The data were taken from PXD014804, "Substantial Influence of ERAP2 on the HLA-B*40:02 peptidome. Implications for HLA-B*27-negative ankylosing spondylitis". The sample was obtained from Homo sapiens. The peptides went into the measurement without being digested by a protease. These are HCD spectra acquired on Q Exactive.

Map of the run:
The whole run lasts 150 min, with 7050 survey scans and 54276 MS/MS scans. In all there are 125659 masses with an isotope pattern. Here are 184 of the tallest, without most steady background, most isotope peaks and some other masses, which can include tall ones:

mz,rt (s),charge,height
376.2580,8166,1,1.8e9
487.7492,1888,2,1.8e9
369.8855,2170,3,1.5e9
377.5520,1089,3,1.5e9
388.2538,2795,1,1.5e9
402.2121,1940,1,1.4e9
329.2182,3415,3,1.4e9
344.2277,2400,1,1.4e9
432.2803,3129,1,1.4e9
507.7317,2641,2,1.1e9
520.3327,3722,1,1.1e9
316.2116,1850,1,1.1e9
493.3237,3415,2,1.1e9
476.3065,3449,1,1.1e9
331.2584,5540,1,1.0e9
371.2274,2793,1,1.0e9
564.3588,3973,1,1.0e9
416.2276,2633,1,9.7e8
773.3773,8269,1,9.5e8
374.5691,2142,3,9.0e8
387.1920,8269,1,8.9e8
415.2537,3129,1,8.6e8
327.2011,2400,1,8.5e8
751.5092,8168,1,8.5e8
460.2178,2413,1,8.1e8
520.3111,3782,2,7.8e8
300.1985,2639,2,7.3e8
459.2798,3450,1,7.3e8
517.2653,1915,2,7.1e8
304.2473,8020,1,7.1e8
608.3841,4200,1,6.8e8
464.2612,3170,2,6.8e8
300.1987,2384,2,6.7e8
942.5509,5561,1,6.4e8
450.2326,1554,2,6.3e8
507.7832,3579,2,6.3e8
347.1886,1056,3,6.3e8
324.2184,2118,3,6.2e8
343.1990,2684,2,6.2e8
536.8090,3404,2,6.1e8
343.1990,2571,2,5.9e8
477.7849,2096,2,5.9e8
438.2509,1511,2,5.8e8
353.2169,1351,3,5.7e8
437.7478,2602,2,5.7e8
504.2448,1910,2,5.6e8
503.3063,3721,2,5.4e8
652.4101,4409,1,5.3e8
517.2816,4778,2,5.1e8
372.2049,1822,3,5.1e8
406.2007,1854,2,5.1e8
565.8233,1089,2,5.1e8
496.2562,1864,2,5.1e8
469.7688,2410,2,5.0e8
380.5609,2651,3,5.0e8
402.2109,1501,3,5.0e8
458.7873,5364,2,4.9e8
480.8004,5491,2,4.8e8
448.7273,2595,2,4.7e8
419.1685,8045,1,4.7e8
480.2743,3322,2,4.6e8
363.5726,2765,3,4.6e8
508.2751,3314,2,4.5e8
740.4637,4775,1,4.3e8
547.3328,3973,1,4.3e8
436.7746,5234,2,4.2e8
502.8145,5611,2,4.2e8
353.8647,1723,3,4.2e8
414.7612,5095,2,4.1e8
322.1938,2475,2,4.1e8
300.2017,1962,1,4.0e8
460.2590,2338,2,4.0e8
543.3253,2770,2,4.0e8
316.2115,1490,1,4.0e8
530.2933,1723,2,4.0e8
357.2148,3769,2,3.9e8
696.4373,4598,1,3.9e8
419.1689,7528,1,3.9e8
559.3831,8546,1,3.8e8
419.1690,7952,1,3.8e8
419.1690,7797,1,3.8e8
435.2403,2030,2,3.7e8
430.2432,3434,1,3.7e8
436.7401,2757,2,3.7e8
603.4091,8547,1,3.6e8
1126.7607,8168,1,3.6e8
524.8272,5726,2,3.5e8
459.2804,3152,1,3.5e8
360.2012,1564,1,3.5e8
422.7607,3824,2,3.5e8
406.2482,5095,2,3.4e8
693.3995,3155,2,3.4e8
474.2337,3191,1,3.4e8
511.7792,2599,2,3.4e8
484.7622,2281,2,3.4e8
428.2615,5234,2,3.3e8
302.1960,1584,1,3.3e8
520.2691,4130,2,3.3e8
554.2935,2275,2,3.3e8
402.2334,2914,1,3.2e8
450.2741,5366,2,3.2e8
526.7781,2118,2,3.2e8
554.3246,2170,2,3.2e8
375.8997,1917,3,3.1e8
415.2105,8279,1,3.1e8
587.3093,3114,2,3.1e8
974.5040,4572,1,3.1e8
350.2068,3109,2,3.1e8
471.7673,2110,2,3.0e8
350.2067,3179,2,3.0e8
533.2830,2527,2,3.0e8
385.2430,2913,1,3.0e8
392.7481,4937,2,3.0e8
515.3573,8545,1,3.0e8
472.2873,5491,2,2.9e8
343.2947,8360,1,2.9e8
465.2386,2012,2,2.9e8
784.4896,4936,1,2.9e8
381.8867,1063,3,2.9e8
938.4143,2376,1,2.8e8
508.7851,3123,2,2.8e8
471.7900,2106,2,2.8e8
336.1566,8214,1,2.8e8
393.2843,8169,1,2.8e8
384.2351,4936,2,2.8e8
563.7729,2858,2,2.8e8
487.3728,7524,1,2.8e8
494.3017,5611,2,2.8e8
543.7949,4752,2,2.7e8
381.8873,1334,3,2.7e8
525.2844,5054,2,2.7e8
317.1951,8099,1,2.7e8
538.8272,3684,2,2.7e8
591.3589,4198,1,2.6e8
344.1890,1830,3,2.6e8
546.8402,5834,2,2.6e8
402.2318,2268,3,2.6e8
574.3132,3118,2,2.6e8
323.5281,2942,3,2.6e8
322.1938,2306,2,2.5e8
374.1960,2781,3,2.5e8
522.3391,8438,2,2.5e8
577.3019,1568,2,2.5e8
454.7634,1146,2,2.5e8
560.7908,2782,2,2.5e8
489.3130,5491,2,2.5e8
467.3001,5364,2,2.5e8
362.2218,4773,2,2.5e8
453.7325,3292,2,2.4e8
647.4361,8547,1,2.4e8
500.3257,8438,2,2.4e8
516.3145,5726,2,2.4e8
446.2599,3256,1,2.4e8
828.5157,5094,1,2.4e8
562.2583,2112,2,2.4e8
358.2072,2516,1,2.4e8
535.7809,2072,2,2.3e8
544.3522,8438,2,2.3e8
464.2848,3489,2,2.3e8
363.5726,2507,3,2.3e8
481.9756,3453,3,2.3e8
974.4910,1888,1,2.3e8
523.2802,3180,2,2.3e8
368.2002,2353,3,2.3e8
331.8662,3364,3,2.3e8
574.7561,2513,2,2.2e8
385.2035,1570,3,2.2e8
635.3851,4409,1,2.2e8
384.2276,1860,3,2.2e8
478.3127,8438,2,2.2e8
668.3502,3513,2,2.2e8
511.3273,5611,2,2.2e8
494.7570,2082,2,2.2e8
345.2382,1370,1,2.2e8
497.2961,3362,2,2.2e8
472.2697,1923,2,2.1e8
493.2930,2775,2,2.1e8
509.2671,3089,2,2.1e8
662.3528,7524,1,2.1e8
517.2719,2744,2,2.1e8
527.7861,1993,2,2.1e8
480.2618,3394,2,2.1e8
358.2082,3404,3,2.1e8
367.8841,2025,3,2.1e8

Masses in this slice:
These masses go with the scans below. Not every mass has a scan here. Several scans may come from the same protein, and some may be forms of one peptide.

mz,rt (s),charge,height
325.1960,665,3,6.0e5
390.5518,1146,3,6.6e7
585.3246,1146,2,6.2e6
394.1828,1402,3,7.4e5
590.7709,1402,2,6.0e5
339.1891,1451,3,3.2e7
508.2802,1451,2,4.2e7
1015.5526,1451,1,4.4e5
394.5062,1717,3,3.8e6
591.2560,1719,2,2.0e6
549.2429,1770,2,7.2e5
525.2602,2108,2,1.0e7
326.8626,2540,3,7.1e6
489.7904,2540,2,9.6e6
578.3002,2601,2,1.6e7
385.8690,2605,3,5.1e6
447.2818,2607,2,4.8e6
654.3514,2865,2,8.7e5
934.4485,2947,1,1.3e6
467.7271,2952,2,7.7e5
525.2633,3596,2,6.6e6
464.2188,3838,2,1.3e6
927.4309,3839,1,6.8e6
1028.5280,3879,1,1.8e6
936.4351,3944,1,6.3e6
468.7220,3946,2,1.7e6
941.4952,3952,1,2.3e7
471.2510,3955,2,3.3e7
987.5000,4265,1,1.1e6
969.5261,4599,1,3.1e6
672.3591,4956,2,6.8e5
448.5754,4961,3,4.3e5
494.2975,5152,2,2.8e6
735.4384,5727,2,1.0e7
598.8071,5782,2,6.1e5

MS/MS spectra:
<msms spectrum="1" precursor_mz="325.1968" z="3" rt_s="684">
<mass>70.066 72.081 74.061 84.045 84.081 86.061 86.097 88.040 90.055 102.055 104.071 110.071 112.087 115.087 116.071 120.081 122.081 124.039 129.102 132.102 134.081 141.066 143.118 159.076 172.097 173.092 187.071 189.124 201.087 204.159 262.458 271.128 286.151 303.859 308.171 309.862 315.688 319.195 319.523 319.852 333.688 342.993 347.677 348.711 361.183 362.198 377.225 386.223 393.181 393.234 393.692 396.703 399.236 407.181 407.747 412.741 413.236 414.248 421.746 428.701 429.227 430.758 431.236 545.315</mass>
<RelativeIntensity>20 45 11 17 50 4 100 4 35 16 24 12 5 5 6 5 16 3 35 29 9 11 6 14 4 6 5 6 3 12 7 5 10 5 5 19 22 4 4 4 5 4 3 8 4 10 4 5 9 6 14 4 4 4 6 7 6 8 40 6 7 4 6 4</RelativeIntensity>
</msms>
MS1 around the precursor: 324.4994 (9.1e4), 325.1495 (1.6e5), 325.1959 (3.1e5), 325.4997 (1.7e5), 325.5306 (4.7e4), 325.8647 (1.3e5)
Possible sequences:
1. REKTKAAGL [95%]
Source protein: Max dimerization protein 4 (MXD4, Q14582)
Peak annotations:
  86.10 immonium L/I
  84.08 immonium K-NH3
  421.75 b8^2+
  132.10 y1
  84.05 immonium E-H2O
  102.06 immonium E
  74.06 immonium T
  286.15 b2
  348.71 b6-H2O^2+
  414.25 b3
  412.74 b8-H2O^2+
  393.23 b7^2+
  189.12 y2
  413.24 b8-NH3^2+
  112.09 immonium R-NH3
  319.52 p-NH3^3+
  319.20 p-H2O^3+

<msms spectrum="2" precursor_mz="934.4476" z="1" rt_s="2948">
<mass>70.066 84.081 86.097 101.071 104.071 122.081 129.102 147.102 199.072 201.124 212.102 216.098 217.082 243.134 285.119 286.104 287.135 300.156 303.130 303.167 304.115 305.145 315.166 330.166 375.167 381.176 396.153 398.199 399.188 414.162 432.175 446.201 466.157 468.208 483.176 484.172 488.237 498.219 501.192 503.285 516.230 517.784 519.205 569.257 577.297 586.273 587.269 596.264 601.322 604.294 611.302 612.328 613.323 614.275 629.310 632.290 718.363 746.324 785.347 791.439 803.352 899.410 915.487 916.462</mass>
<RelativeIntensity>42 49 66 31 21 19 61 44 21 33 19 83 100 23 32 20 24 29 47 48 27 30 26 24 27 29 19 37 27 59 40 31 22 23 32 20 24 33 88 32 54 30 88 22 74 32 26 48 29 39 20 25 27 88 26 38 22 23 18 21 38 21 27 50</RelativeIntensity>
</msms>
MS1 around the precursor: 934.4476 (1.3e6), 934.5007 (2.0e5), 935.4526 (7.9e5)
Possible sequences:
1. SESQSINGL [99%]
Source protein: Diphthine methyl ester synthase (DPH5, Q9H2P9)
Peak annotations:
  217.08 b2
  614.28 b6-H2O
  519.21 b5
  501.19 b5-H2O
  86.10 immonium L/I
  414.16 b4-H2O
  303.17 y3
  303.13 int(SQS)
  432.18 b4
  604.29 a6
  803.35 b8
  632.29 b6
  285.12 int(SQS-H2O)
  503.29 y5
  101.07 immonium Q
  613.32 y6-H2O
  304.12 b3
  315.17 int(SIN)
  746.32 b7
  785.35 b8-H2O

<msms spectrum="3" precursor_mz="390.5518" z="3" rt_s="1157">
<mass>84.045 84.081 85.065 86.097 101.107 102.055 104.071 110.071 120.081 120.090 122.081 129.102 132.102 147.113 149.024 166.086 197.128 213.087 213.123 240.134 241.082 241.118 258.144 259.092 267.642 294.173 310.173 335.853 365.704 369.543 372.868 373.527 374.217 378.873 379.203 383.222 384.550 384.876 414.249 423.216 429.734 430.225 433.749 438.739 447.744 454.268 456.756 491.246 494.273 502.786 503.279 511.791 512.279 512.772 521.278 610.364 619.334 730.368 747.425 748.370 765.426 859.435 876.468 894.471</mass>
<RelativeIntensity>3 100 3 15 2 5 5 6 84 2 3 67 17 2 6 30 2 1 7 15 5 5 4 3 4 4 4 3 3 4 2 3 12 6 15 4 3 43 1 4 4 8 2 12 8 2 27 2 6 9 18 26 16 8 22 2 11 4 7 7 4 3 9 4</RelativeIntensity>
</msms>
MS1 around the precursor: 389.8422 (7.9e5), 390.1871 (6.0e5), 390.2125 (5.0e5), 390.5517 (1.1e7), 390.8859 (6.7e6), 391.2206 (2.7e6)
Possible sequences:
1. KEHRPVEKF [99%]
Source protein: Mitotic spindle assembly checkpoint protein MAD2B (MAD2L2, Q9UI95)
Peak annotations:
  84.08 immonium K-NH3
  120.08 immonium F
  384.88 p-NH3^3+
  166.09 y1
  456.76 y7^2+
  521.28 y8^2+
  240.13 b2-H2O
  438.74 b7^2+
  374.22 b6^2+
  876.47 b7
  502.79 b8^2+
  430.23 b7-NH3^2+
  747.43 b6
  494.27 b8-NH3^2+
  110.07 immonium H
  241.12 b2-NH3
  102.06 immonium E
  258.14 b2
  429.73 b7-H2O^2+
  267.64 b4-NH3^2+
  310.17 y5^2+
  365.70 b6-NH3^2+
  384.55 p-H2O^3+
  859.44 b7-NH3
  84.05 immonium E-H2O
  454.27 int(PVEK)
  197.13 int(PV)
  101.11 a1

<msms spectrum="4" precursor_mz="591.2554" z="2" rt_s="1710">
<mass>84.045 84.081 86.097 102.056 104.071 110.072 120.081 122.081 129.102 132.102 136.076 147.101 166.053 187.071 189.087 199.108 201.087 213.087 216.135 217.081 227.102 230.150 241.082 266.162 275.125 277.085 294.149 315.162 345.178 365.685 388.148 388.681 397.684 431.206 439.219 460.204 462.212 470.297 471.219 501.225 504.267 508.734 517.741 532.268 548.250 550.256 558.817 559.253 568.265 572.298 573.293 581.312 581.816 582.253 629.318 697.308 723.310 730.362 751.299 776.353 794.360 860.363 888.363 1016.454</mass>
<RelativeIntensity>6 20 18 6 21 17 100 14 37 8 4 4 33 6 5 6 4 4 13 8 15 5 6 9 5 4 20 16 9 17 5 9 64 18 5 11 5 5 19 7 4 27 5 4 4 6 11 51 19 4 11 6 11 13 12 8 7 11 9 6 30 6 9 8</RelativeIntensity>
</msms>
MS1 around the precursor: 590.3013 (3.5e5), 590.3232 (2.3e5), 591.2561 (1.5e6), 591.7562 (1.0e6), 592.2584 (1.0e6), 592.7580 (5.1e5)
Possible sequences:
1. [-17.0265]-QEFPEHHKM[+15.9949] [99%]
Source protein: Zinc finger protein 131 (ZNF131, P52739)
Peak annotations:
  120.08 immonium F
  397.68 y6^2+
  559.25 p-CH4SO^2+
  166.05 y1
  794.36 y6
  508.73 b8^2+
  294.15 y2
  84.08 immonium K-NH3
  568.27 y4
  471.22 y7^2+
  431.21 y3
  365.69 y6-CH4SO^2+
  110.07 immonium H
  227.10 int(PE)
  582.25 p-H2O^2+
  629.32 int(PEHHK)
  730.36 y6-CH4SO
  888.36 b7
  751.30 b6
  266.16 int(HK)
  388.68 y6-H2O^2+
  697.31 y5
  1016.45 b8
  723.31 a6
  199.11 int(PE-CO)
  860.36 a7
  84.05 a1
  102.06 immonium E
  776.35 y6-H2O
  241.08 b2
  550.26 y4-H2O
  275.13 int(HH)
  230.15 y2-CH4SO
  439.22 y7-CH4SO^2+
  462.21 y7-H2O^2+
  388.15 b3
  504.27 y4-CH4SO
  213.09 a2

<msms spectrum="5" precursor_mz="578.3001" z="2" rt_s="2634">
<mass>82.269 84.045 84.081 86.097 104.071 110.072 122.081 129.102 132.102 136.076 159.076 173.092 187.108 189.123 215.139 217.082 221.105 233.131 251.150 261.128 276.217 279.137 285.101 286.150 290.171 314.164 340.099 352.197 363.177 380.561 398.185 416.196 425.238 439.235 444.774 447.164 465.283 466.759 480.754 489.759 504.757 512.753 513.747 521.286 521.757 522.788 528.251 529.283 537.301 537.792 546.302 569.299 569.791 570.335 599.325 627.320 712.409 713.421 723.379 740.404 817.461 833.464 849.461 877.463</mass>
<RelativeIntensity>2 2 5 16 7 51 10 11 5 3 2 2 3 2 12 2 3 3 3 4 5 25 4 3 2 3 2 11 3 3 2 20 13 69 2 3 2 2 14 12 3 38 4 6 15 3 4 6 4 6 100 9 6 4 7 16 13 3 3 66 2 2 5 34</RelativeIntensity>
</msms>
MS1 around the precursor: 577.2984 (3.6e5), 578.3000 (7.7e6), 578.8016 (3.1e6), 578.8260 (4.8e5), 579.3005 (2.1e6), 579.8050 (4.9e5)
Possible sequences:
1. REQNVLHM[+15.9949]L [99%]
Source protein: Lymphoid-specific helicase (HELLS, Q9NRZ9)
Peak annotations:
  546.30 p-CH4SO^2+
  439.24 b7^2+
  740.40 b6
  110.07 immonium H
  512.75 b8^2+
  877.46 b7
  279.14 y2
  416.20 y3
  86.10 immonium L/I
  627.32 b5
  712.41 a6
  215.14 y2-CH4SO
  352.20 y3-CH4SO
  569.30 p-H2O^2+
  599.33 a5
  569.79 p-NH3^2+
  529.28 y4
  132.10 y1
  285.10 int(HM[+15.9949])
  528.25 b4
  261.13 y2-H2O
  314.16 b5^2+
  251.15 int(LH)
  723.38 b6-NH3
  286.15 b2
  398.19 y3-H2O
  84.05 immonium E-H2O
  465.28 y4-CH4SO

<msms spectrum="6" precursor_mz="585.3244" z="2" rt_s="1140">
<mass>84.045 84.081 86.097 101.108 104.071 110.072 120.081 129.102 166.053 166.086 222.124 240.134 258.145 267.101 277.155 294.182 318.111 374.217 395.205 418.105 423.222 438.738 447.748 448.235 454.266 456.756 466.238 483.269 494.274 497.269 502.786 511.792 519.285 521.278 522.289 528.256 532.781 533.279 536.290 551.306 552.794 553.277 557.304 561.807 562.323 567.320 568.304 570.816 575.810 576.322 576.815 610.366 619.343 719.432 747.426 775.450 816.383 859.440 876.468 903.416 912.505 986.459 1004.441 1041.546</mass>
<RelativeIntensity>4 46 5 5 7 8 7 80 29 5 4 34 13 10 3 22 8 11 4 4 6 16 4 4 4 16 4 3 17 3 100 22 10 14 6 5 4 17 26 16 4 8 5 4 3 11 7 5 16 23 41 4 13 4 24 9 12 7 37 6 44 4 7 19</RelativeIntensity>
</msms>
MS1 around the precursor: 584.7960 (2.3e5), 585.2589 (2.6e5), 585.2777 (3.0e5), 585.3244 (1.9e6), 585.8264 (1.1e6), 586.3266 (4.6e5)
The same neutral mass as scan 3, in a different charge state and at about the same time. Shared peaks include that scan's b6, b6^2+, b7, b7^2+, b8^2+, y1, y7^2+ and y8^2+.
Possible sequences:
1. KEHRPVEKF [99%]
Source protein: Mitotic spindle assembly checkpoint protein MAD2B (MAD2L2, Q9UI95)
Peak annotations:
  502.79 b8^2+
  84.08 immonium K-NH3
  912.51 y7
  576.82 p-NH3^2+
  876.47 b7
  240.13 b2-H2O
  747.43 b6
  576.32 p-H2O^2+
  294.18 y2
  1041.55 y8
  494.27 b8-NH3^2+
  456.76 y7^2+
  438.74 b7^2+
  551.31 b4
  521.28 y8^2+
  619.34 y5
  258.15 b2
  374.22 b6^2+
  775.45 y6
  110.07 immonium H
  859.44 b7-NH3
  120.08 immonium F
  522.29 y4
  423.22 y3
  166.09 y1
  101.11 a1
  447.75 y7-H2O^2+
  395.21 b3
  454.27 int(PVEK)
  84.05 immonium E-H2O
  719.43 a6
  277.16 y2-NH3

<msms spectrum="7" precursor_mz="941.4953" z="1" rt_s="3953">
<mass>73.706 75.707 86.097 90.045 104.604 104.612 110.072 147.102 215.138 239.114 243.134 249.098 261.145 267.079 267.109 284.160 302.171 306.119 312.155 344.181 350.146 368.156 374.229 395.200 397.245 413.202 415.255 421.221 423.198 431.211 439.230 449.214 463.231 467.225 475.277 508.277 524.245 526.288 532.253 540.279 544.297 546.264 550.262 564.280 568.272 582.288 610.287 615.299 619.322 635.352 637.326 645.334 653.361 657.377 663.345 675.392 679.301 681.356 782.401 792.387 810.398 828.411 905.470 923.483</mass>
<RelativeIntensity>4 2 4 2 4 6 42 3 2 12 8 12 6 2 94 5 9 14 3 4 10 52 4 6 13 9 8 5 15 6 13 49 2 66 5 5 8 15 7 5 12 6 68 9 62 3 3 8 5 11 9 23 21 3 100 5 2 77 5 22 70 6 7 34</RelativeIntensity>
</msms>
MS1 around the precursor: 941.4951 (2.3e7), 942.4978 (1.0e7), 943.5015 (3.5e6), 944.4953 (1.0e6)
Possible sequences:
1. HETVTIEL [99%]
Source protein: Small nuclear ribonucleoprotein Sm D1 (SNRPD1, P62314)
Peak annotations:
  663.35 b6-H2O
  267.11 b2
  681.36 b6
  810.40 b7
  550.26 b5-H2O
  467.23 b4
  568.27 b5
  368.16 b3
  449.21 b4-H2O
  110.07 immonium H
  923.48 p-H2O
  792.39 b7-H2O
  653.36 a6
  439.23 a4
  239.11 a2
  302.17 int(TVT)
  243.13 y2-H2O
  415.26 int(TVTI)
  261.15 y2
  431.21 int(ETVT)
  782.40 a7
  284.16 int(TVT-H2O)
  675.39 y6
  540.28 a5
  475.28 y4
  344.18 int(TIE)
  374.23 y3
  86.10 immonium L/I
  657.38 y6-H2O
  215.14 int(TI)

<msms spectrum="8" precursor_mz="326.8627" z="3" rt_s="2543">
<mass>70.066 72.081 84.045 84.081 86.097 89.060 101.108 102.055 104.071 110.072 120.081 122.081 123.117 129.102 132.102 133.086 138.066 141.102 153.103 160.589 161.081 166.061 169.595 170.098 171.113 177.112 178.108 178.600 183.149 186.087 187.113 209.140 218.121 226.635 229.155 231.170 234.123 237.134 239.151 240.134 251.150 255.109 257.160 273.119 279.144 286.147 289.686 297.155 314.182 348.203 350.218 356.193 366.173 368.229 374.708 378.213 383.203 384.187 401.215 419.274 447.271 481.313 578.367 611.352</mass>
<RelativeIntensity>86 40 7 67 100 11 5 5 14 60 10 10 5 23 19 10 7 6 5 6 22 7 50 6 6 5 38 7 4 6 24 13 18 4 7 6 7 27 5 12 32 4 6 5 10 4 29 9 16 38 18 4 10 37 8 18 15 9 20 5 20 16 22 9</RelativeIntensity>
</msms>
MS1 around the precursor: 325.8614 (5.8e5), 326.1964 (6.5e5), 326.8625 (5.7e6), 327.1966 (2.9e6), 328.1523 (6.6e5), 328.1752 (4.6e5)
Possible sequences:
1. KQGSPIHVL [99%]
Source protein: Angio-associated migratory cell protein (AAMP, Q13685)
Peak annotations:
  86.10 immonium L/I
  70.07 immonium P
  84.08 immonium K-NH3
  110.07 immonium H
  72.08 immonium V
  348.20 int(PIH)
  368.23 y3
  251.15 int(IH)
  289.69 y5^2+
  237.13 int(HV)
  578.37 y5
  447.27 int(PIHV)
  401.22 b4
  132.10 y1
  350.22 y3-H2O
  481.31 y4
  314.18 b3
  383.20 b4-H2O
  209.14 int(HV-CO)
  240.13 b2-NH3
  120.08 b2-H2O^2+
  297.16 b3-NH3
  384.19 b4-NH3
  611.35 b6
  374.71 b7^2+
  84.05 immonium Q-NH3
  186.09 int(QG)
  231.17 y2
  257.16 b2
  273.12 int(QGS)
  101.11 a1
  239.15 b2-H2O
  255.11 int(QGS-H2O)

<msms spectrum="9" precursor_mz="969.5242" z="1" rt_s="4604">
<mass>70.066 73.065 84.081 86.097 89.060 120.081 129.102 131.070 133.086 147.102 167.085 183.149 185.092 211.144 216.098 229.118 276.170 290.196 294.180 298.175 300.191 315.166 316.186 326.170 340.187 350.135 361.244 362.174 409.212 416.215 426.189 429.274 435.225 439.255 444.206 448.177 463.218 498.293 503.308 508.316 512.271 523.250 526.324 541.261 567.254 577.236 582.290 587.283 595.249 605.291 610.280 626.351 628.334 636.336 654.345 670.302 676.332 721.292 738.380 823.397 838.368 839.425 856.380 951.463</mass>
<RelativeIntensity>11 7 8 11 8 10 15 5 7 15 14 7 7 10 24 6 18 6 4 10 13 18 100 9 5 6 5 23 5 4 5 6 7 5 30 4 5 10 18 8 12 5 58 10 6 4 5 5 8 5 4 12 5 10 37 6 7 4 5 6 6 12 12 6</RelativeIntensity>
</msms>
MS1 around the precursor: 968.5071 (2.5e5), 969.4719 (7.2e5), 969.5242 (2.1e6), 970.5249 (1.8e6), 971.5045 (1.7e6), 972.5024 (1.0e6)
Possible sequences:
1. SQVEPLPSL [99%]
Source protein: Germinal-center associated nuclear protein (MCM3AP, O60318)
Peak annotations:
  316.19 y3
  526.32 y5
  654.35 b6
  444.21 b4
  216.10 b2
  315.17 b3
  626.35 a6
  86.10 immonium L/I
  70.07 immonium P
  636.34 b6-H2O
  211.14 int(PL)
  298.18 y3-H2O
  541.26 b5
  326.17 int(VEP)
  508.32 y5-H2O
  183.15 int(PL-CO)
  185.09 int(PS)
  429.27 y4
  229.12 int(VE)
  523.25 b5-H2O
  340.19 int(EPL)
  439.26 int(VEPL)
  416.22 a4

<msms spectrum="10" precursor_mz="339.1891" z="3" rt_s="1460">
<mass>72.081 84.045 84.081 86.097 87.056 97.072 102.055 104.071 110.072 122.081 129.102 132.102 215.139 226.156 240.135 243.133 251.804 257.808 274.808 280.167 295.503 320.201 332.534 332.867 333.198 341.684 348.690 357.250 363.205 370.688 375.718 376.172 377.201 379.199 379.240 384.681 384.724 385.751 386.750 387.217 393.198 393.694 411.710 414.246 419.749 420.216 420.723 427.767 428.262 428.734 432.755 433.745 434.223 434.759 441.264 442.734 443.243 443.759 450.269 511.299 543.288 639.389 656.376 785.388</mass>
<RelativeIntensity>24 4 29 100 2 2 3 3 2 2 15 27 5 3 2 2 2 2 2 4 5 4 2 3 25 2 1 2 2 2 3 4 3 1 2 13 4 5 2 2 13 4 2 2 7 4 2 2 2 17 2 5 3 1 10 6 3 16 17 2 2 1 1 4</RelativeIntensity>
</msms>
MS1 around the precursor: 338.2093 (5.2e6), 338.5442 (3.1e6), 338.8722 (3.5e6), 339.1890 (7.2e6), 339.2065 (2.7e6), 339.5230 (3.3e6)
Possible sequences:
1. KEREQNVL [98%]
Source protein: Lymphoid-specific helicase (HELLS, Q9NRZ9)
Peak annotations:
  86.10 immonium L/I
  84.08 immonium K-NH3
  132.10 y1
  72.08 immonium V
  384.68 b6-NH3^2+
  393.20 b6^2+
  442.73 b7^2+
  84.05 immonium E-H2O
  785.39 b6
  102.06 immonium E
  434.22 b7-NH3^2+
  543.29 b4
  414.25 b3
  240.14 b2-H2O
  87.06 immonium N

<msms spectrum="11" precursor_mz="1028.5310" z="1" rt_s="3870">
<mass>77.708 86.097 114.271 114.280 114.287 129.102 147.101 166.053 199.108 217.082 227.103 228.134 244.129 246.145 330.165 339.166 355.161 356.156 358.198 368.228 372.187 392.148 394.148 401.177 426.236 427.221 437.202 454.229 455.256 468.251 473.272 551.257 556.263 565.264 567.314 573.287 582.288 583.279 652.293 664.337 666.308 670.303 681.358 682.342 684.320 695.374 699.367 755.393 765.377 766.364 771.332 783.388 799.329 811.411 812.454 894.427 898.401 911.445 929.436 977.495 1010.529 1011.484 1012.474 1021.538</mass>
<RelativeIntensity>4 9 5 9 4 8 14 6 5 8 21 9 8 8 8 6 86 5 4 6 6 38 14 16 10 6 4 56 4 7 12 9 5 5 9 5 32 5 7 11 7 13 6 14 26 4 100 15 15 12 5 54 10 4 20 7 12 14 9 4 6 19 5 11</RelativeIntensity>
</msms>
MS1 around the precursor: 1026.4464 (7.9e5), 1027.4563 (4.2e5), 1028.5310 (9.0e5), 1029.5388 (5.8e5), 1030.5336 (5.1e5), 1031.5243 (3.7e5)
Possible sequences:
1. SELPEQVQV [85%]
2. SELPENLQV [15%]
Another sequence also explains some of the peaks.
Source protein: Zinc finger protein 131 (ZNF131, P52739)
Peak annotations for the first candidate:
  699.37 y6
  355.16 int(PEQ)
  454.23 int(PEQV)
  783.39 b7
  582.29 int(PEQVQ)
  684.32 b6
  227.10 int(PE)
  812.45 y7
  765.38 b7-H2O
  755.39 a7
  682.34 y6-NH3
  911.45 b8
  766.36 b7-NH3
  473.27 y4
  228.13 y2-H2O
  86.10 immonium L/I
  330.17 b3
  246.15 y2
  217.08 b2
  666.31 b6-H2O
  894.43 b8-NH3
  681.36 y6-H2O
  427.22 b4
  199.11 int(PE-CO)
  556.26 b5

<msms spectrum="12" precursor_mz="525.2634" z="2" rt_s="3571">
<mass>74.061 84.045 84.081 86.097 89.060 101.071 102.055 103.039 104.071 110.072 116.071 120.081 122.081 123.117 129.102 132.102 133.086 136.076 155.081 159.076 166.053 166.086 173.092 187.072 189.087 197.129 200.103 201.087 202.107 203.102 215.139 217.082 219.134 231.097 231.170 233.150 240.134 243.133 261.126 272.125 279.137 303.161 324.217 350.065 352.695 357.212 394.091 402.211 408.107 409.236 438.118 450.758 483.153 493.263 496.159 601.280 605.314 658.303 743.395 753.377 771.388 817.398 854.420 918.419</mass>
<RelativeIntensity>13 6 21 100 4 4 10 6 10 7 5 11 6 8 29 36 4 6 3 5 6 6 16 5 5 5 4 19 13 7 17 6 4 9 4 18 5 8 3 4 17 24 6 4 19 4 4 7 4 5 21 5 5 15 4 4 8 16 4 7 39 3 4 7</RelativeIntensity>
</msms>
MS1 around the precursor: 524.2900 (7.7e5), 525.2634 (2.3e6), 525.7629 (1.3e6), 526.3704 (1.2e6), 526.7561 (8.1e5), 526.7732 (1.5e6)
Possible sequences:
1. KEVEDGLM[+15.9949]L [99%]
Source protein: Germinal-center associated nuclear protein (MCM3AP, O60318)
Peak annotations:
  86.10 immonium L/I
  771.39 b7
  132.10 y1
  84.08 immonium K-NH3
  215.14 y2-CH4SO
  279.14 y2
  658.30 b6
  493.26 p-CH4SO^2+
  102.06 immonium E
  918.42 b8
  753.38 b7-H2O
  84.05 immonium E-H2O
  240.13 b2-H2O
  743.40 a7
  854.42 b8-CH4SO
  601.28 b5
  357.21 b3
  261.13 y2-H2O

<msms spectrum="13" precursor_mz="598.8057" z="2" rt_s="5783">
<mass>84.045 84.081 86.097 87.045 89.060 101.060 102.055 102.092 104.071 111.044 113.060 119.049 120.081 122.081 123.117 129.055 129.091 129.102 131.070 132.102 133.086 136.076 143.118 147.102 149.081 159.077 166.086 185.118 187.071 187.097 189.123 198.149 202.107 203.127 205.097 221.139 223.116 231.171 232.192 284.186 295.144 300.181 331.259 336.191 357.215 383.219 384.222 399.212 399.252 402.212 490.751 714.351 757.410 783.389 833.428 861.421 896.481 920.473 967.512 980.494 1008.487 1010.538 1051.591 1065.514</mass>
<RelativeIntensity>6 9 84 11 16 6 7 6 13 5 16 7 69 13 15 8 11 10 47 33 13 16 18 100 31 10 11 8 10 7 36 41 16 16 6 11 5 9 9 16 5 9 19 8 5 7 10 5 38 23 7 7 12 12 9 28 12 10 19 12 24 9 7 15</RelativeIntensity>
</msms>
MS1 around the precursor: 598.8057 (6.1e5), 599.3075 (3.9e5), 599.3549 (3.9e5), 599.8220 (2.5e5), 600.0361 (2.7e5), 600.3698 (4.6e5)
Possible sequences:
1. GENGRLSFFGL [95%]
Source protein: Zinc transporter ZIP10 (SLC39A10, Q9ULF5)
Peak annotations:
  86.10 immonium L/I
  120.08 immonium F
  189.12 y2
  132.10 y1
  861.42 b8
  1008.49 b9
  1065.51 b10
  980.49 a9
  159.08 a2
  187.07 b2
  833.43 a8
  1010.54 y9
  336.19 y3
  714.35 b7
  102.06 immonium E
  84.05 immonium E-H2O

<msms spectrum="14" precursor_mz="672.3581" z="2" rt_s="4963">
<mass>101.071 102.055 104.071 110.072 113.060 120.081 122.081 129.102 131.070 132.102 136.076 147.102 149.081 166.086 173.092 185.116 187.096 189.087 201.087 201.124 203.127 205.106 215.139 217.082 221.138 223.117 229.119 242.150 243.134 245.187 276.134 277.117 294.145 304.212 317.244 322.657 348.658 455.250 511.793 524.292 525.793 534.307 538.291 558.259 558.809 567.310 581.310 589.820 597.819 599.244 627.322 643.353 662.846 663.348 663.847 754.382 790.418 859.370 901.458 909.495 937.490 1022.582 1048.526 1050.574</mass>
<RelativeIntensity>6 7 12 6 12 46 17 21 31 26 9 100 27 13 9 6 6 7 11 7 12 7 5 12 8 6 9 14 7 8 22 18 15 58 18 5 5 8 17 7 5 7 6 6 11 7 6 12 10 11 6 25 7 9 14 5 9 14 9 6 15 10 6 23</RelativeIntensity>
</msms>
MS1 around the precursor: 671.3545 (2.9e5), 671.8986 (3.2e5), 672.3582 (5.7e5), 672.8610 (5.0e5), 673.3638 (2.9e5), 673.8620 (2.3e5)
Possible sequences:
1. RETKQFFLQF [99%]
Source protein: Splicing factor 3A subunit 2 (SF3A2, Q15428)
Peak annotations:
  120.08 immonium F
  643.35 b5
  1050.57 b8
  276.13 y2-H2O
  277.12 y2-NH3
  937.49 b7
  294.15 y2
  663.85 p-NH3^2+
  166.09 y1
  589.82 b9^2+
  1022.58 a8
  663.35 p-H2O^2+
  790.42 b6
  102.06 immonium E
  101.07 immonium Q
  909.50 a7
  581.31 b9-NH3^2+
  525.79 b8^2+

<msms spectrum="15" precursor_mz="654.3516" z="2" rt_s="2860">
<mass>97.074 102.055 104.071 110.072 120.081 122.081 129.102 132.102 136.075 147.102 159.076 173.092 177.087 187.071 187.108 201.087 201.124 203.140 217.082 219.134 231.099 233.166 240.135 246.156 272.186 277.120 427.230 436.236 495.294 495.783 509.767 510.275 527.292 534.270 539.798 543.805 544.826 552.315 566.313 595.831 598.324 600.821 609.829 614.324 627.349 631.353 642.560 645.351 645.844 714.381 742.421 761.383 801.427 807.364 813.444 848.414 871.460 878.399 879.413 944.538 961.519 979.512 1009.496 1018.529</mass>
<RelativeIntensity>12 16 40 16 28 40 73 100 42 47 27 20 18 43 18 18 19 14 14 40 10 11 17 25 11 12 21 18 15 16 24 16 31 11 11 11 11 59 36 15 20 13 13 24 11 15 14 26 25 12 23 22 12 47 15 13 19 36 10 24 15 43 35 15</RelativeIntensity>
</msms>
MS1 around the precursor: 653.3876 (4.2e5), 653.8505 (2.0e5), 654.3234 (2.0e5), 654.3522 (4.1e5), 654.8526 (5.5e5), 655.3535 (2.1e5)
Possible sequences:
1. RELQSKEFLSA [95%]
Source protein: Equilibrative nucleobase transporter 1 (SLC43A3, Q8NBI5)
Peak annotations:
  566.31 b9^2+
  527.29 b4
  120.08 immonium F
  159.08 y2-H2O
  645.35 p-H2O^2+
  645.84 p-NH3^2+
  509.77 b8^2+
  614.32 b5
  742.42 b6
  427.23 b7-H2O^2+
  871.46 b7
  436.24 b7^2+
  177.09 y2
  102.06 immonium E
  510.28 b4-NH3
  1018.53 b8
  609.83 b10^2+
  600.82 b10-H2O^2+

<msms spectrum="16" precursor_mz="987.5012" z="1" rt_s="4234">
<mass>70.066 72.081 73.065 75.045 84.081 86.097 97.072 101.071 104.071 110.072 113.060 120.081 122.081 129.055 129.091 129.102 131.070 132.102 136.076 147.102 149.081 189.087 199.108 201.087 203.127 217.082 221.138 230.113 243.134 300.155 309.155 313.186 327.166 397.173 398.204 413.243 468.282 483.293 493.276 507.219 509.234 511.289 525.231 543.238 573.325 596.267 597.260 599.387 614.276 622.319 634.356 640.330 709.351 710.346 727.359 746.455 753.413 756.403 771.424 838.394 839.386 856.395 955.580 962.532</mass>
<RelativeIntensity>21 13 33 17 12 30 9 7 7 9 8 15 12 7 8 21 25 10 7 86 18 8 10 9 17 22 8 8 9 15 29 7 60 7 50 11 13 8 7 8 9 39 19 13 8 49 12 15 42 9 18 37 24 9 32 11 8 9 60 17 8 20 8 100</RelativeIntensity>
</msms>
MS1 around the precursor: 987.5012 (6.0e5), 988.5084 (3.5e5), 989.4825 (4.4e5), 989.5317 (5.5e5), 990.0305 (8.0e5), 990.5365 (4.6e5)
Possible sequences:
1. SEPTQALEL [99%]
Source protein: Thioredoxin-like protein 1 (TXNL1, O43396)
Peak annotations:
  771.42 y7
  327.17 int(PTQ)
  398.20 int(PTQA)
  596.27 b6-H2O
  614.28 b6
  511.29 int(PTQAL)
  640.33 int(PTQALE)
  727.36 b7
  86.10 immonium L/I
  309.16 int(PTQ-H2O)
  709.35 b7-H2O
  217.08 b2
  70.07 immonium P
  856.40 b8
  525.23 b5-H2O
  838.39 b8-H2O
  543.24 b5
  597.26 b6-NH3
  132.10 y1
  243.13 y2-H2O
  710.35 b7-NH3
  839.39 b8-NH3
  753.41 y7-H2O
  573.33 y5
  189.09 a2
  101.07 immonium Q
  397.17 b4-H2O
  313.19 int(QAL)

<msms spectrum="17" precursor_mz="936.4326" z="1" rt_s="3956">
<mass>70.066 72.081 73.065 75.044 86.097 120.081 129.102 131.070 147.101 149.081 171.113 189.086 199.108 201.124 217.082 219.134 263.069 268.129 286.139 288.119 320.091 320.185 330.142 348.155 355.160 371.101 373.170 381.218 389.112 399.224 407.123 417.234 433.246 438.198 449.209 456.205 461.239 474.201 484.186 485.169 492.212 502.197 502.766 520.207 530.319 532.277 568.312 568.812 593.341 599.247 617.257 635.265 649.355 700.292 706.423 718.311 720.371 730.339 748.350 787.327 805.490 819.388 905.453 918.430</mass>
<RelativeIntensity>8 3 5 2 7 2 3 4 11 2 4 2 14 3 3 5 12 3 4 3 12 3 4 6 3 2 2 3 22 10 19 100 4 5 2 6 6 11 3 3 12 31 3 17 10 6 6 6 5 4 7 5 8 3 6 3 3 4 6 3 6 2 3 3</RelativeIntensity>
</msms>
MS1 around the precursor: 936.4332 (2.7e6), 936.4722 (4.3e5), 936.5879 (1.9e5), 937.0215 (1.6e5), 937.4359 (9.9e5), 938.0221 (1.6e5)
Possible sequences:
1. M[+15.9949]DGSLPTSL [99%]
Source protein: E3 ubiquitin-protein ligase HUWE1 (HUWE1, Q7Z6Z7)
Peak annotations:
  417.23 y4
  502.20 b5-H2O
  389.11 b4-H2O
  407.12 b4
  520.21 b5
  199.11 int(PT)
  320.09 b3
  263.07 b2
  492.21 a5
  399.22 y4-H2O
  530.32 y5
  70.07 immonium P
  86.10 immonium L/I
  617.26 b6
  456.21 b5-CH4SO
  219.13 y2
  286.14 int(PTS)
  599.25 b6-H2O
  171.11 int(PT-CO)
  201.12 y2-H2O
  268.13 int(PTS-H2O)
  718.31 b7
  787.33 b8-H2O
  700.29 b7-H2O
  320.19 y3
  918.43 p-H2O
  373.17 int(DGSL)
  189.09 int(TS)

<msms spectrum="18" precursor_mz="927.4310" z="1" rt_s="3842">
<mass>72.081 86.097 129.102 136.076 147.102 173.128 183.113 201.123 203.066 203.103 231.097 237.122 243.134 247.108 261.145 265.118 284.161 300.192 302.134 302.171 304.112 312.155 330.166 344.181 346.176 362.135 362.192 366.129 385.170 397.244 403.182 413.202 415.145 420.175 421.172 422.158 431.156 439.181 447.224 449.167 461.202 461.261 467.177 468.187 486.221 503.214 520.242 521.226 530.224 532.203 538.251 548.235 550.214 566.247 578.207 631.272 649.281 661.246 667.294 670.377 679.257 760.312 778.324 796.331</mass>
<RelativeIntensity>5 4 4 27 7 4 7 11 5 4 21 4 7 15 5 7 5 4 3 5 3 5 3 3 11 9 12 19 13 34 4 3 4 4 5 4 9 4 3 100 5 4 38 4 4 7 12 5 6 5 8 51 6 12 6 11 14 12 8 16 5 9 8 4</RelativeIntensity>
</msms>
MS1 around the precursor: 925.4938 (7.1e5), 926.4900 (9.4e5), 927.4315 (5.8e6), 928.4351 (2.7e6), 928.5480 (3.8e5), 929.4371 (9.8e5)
Possible sequences:
1. SDYTVTEI [99%]
Source protein: Germinal-center associated nuclear protein (MCM3AP, O60318)
Peak annotations:
  449.17 b4-H2O
  548.24 b5-H2O
  467.18 b4
  136.08 immonium Y
  231.10 int(TE)
  366.13 b3
  247.11 int(YT-H2O)
  649.28 b6-H2O
  566.25 b5
  362.19 y3
  201.12 int(TV)
  778.32 b7-H2O
  667.29 b6
  538.25 a5
  243.13 y2-H2O
  265.12 int(YT)
  183.11 int(TV-H2O)
  312.16 int(VTE-H2O)
  72.08 immonium V
  284.16 int(TVT-H2O)
  203.07 b2
  261.15 y2
  302.17 int(TVT)
  173.13 int(TV-CO)
  439.18 a4
  796.33 b7
  461.26 y4
  86.10 immonium L/I
  237.12 int(YT-CO)
  203.10 int(TE-CO)
  330.17 int(VTE)
  344.18 y3-H2O

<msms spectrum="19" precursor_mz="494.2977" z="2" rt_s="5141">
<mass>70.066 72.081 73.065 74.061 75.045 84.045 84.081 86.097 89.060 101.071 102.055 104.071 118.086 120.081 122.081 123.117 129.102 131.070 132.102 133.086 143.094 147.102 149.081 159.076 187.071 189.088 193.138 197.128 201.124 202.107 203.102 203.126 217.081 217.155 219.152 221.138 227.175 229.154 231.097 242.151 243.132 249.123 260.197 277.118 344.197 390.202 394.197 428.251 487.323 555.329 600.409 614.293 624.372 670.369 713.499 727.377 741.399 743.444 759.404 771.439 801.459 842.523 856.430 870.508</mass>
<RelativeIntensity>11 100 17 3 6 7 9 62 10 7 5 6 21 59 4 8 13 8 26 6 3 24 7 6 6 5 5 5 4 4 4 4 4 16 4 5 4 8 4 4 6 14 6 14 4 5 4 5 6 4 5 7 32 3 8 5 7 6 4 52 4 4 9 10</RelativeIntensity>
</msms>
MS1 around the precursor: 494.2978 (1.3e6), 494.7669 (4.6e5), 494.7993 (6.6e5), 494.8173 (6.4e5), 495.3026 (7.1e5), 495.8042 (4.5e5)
Possible sequences:
1. KEGLPVFVV [98%]
Source protein: A-kinase anchor protein 13 (AKAP13, Q12802)
Peak annotations:
  72.08 immonium V
  86.10 immonium L/I
  120.08 immonium F
  771.44 b7
  624.37 b6
  118.09 y1
  217.16 y2
  70.07 immonium P
  870.51 b8
  84.08 immonium K-NH3
  84.05 immonium E-H2O
  743.44 a7
  428.25 b4
  102.06 immonium E
  197.13 int(PV)
  344.20 int(PVF)
Probable co-eluting peptide: GEVRIWDL, charge 2, m/z 494.27; its peaks: y1 132.10, b2 187.07, b5 555.33, b6 741.40, y6 801.46, b7 856.43

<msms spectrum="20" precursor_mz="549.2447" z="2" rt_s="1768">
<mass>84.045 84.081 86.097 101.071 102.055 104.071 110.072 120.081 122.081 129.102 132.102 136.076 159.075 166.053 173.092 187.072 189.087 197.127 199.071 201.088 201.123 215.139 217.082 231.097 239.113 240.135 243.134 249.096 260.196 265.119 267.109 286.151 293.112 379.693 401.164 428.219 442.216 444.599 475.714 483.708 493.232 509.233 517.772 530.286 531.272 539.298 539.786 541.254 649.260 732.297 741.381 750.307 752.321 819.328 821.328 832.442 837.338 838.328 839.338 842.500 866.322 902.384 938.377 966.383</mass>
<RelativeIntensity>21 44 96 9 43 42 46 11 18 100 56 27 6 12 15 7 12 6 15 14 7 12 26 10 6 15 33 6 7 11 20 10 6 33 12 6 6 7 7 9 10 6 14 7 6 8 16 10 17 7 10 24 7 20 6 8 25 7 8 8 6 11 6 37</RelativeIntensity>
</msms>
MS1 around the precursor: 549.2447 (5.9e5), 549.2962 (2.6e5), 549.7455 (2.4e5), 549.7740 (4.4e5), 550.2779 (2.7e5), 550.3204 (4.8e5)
Possible sequences:
1. REM[+15.9949]SETSEL [99%]
Source protein: Anaphase-promoting complex subunit 1 (ANAPC1, Q9H1A4)
Peak annotations:
  86.10 immonium L/I
  132.10 y1
  102.06 immonium E
  966.38 b8
  243.13 y2-H2O
  837.34 b7
  750.31 b6
  84.05 immonium E-H2O
  819.33 b7-H2O
  649.26 b5
  902.38 b8-CH4SO
  286.15 b2
  732.30 b6-H2O

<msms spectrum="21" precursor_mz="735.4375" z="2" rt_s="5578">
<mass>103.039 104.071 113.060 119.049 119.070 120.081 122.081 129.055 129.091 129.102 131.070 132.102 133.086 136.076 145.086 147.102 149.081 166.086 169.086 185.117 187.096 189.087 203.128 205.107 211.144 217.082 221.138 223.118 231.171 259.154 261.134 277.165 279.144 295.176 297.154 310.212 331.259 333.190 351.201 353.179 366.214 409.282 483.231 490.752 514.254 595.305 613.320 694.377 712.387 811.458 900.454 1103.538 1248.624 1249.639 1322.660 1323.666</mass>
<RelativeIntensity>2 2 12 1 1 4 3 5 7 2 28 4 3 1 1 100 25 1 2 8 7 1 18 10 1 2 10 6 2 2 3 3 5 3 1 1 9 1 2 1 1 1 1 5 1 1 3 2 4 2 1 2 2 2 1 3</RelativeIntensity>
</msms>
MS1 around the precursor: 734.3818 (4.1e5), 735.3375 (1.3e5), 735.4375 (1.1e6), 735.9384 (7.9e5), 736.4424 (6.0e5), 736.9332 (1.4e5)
Possible sequences: none found

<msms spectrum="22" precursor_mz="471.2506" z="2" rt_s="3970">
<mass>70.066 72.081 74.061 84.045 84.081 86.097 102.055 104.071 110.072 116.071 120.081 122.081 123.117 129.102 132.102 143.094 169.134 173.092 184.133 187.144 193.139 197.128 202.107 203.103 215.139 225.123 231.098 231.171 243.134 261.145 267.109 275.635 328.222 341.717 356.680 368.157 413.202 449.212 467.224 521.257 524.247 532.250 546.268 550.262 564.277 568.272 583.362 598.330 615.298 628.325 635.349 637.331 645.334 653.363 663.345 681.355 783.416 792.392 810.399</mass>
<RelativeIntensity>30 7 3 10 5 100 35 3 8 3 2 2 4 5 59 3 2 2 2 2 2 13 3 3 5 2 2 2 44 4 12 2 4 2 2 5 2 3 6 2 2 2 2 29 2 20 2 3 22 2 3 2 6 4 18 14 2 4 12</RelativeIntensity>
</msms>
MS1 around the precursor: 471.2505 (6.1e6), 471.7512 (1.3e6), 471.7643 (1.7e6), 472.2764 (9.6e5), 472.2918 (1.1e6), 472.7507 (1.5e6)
Same neutral mass as scan 7, at another charge and at about the same time. Shared peaks include that scan's b2, b3, b4, b5, b6, b7 and y2.
Possible sequences:
1. HETVTIEL [98%]
Source protein: Small nuclear ribonucleoprotein Sm D1 (SNRPD1, P62314)
Peak annotations:
  86.10 immonium L/I
  132.10 y1
  243.13 y2-H2O
  102.06 immonium E
  550.26 b5-H2O
  568.27 b5
  663.35 b6-H2O
  681.36 b6
  197.13 int(TI-H2O)
  267.11 b2
  810.40 b7
  84.05 immonium E-H2O
  110.07 immonium H
  72.08 immonium V
  467.22 b4
  368.16 b3
  215.14 int(TI)
  261.15 y2
  653.36 a6
  792.39 b7-H2O
  449.21 b4-H2O
  74.06 immonium T
  203.10 int(ET-CO)
  275.64 b5-H2O^2+
  231.10 int(ET)
  187.14 int(TI-CO)

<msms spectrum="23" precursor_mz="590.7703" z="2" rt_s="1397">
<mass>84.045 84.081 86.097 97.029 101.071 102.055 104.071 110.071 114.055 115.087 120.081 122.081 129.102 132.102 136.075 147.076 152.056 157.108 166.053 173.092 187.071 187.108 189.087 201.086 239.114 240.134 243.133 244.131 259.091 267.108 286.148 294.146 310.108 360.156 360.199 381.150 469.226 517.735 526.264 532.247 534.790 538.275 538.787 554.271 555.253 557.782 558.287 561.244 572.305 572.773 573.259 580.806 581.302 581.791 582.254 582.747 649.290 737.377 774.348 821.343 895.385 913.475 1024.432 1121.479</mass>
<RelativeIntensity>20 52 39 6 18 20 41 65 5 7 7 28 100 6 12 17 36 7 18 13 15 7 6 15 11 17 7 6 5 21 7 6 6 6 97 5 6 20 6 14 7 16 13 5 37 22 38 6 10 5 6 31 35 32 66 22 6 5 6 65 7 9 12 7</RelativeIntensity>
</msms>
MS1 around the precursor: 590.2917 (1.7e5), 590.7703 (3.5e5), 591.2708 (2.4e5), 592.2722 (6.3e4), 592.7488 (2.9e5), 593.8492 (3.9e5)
Possible sequences:
1. REFSEGDGRGA [99%]
Source protein: pre-mRNA 3' end processing protein WDR33 (WDR33, Q9C0J8)
Peak annotations:
  360.20 y4
  582.25 p-NH3^2+
  821.34 b7
  102.06 immonium E
  517.74 b9^2+
  84.05 immonium E-H2O
  147.08 y2
  532.25 y6
  1024.43 y10
  286.15 b2
  895.39 y9
  120.08 immonium F
  649.29 b5

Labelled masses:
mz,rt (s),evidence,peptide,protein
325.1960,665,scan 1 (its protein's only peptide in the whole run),REKTKAAGL,MXD4 (rests on one peptide)
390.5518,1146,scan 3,KEHRPVEKF,MAD2L2
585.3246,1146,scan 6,KEHRPVEKF,MAD2L2
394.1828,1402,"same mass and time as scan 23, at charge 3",REFSEGDGRGA,WDR33
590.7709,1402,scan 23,REFSEGDGRGA,WDR33
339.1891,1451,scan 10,KEREQNVL,HELLS
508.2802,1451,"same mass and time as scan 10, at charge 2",KEREQNVL,HELLS
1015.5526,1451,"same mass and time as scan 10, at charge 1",KEREQNVL,HELLS
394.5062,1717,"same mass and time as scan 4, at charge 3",[-17.0265]-QEFPEHHKM[+15.9949],ZNF131
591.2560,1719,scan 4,[-17.0265]-QEFPEHHKM[+15.9949],ZNF131
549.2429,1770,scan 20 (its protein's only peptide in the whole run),REM[+15.9949]SETSEL,ANAPC1 (rests on one peptide)
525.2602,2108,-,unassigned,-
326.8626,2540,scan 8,KQGSPIHVL,AAMP
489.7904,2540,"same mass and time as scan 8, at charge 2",KQGSPIHVL,AAMP
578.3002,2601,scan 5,REQNVLHM[+15.9949]L,HELLS
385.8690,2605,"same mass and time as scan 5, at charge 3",REQNVLHM[+15.9949]L,HELLS
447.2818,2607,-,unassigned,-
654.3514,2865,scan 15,RELQSKEFLSA,SLC43A3
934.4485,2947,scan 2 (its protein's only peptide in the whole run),SESQSINGL,DPH5 (rests on one peptide)
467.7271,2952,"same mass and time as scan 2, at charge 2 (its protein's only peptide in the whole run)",SESQSINGL,DPH5 (rests on one peptide)
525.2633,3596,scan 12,KEVEDGLM[+15.9949]L,MCM3AP
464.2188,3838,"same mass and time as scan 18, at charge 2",SDYTVTEI,MCM3AP
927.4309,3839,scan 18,SDYTVTEI,MCM3AP
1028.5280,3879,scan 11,SELPEQVQV,ZNF131
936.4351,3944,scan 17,M[+15.9949]DGSLPTSL,HUWE1
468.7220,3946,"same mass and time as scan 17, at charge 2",M[+15.9949]DGSLPTSL,HUWE1
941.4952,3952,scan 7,HETVTIEL,SNRPD1
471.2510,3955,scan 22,HETVTIEL,SNRPD1
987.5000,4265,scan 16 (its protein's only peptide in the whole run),SEPTQALEL,TXNL1 (rests on one peptide)
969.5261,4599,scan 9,SQVEPLPSL,MCM3AP
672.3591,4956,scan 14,RETKQFFLQF,SF3A2
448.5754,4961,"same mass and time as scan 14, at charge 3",RETKQFFLQF,SF3A2
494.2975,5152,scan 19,KEGLPVFVV,AKAP13
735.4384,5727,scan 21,unassigned,-
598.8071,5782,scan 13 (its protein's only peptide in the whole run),GENGRLSFFGL,SLC39A10 (rests on one peptide)

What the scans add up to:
- Scans 4 and 11: 2 peptides of Zinc finger protein 131 (ZNF131, P52739). These scans cover residues 11-19 and 514-522 of its 623 residues.
- Scans 5 and 10: 2 peptides of Lymphoid-specific helicase (HELLS, Q9NRZ9). These scans cover residues 430-440 of its 838 residues.
- Scans 9, 12 and 18: 3 peptides of Germinal-center associated nuclear protein (MCM3AP, O60318). These scans cover residues 279-287, 1512-1520 and 1530-1537 of its 1980 residues.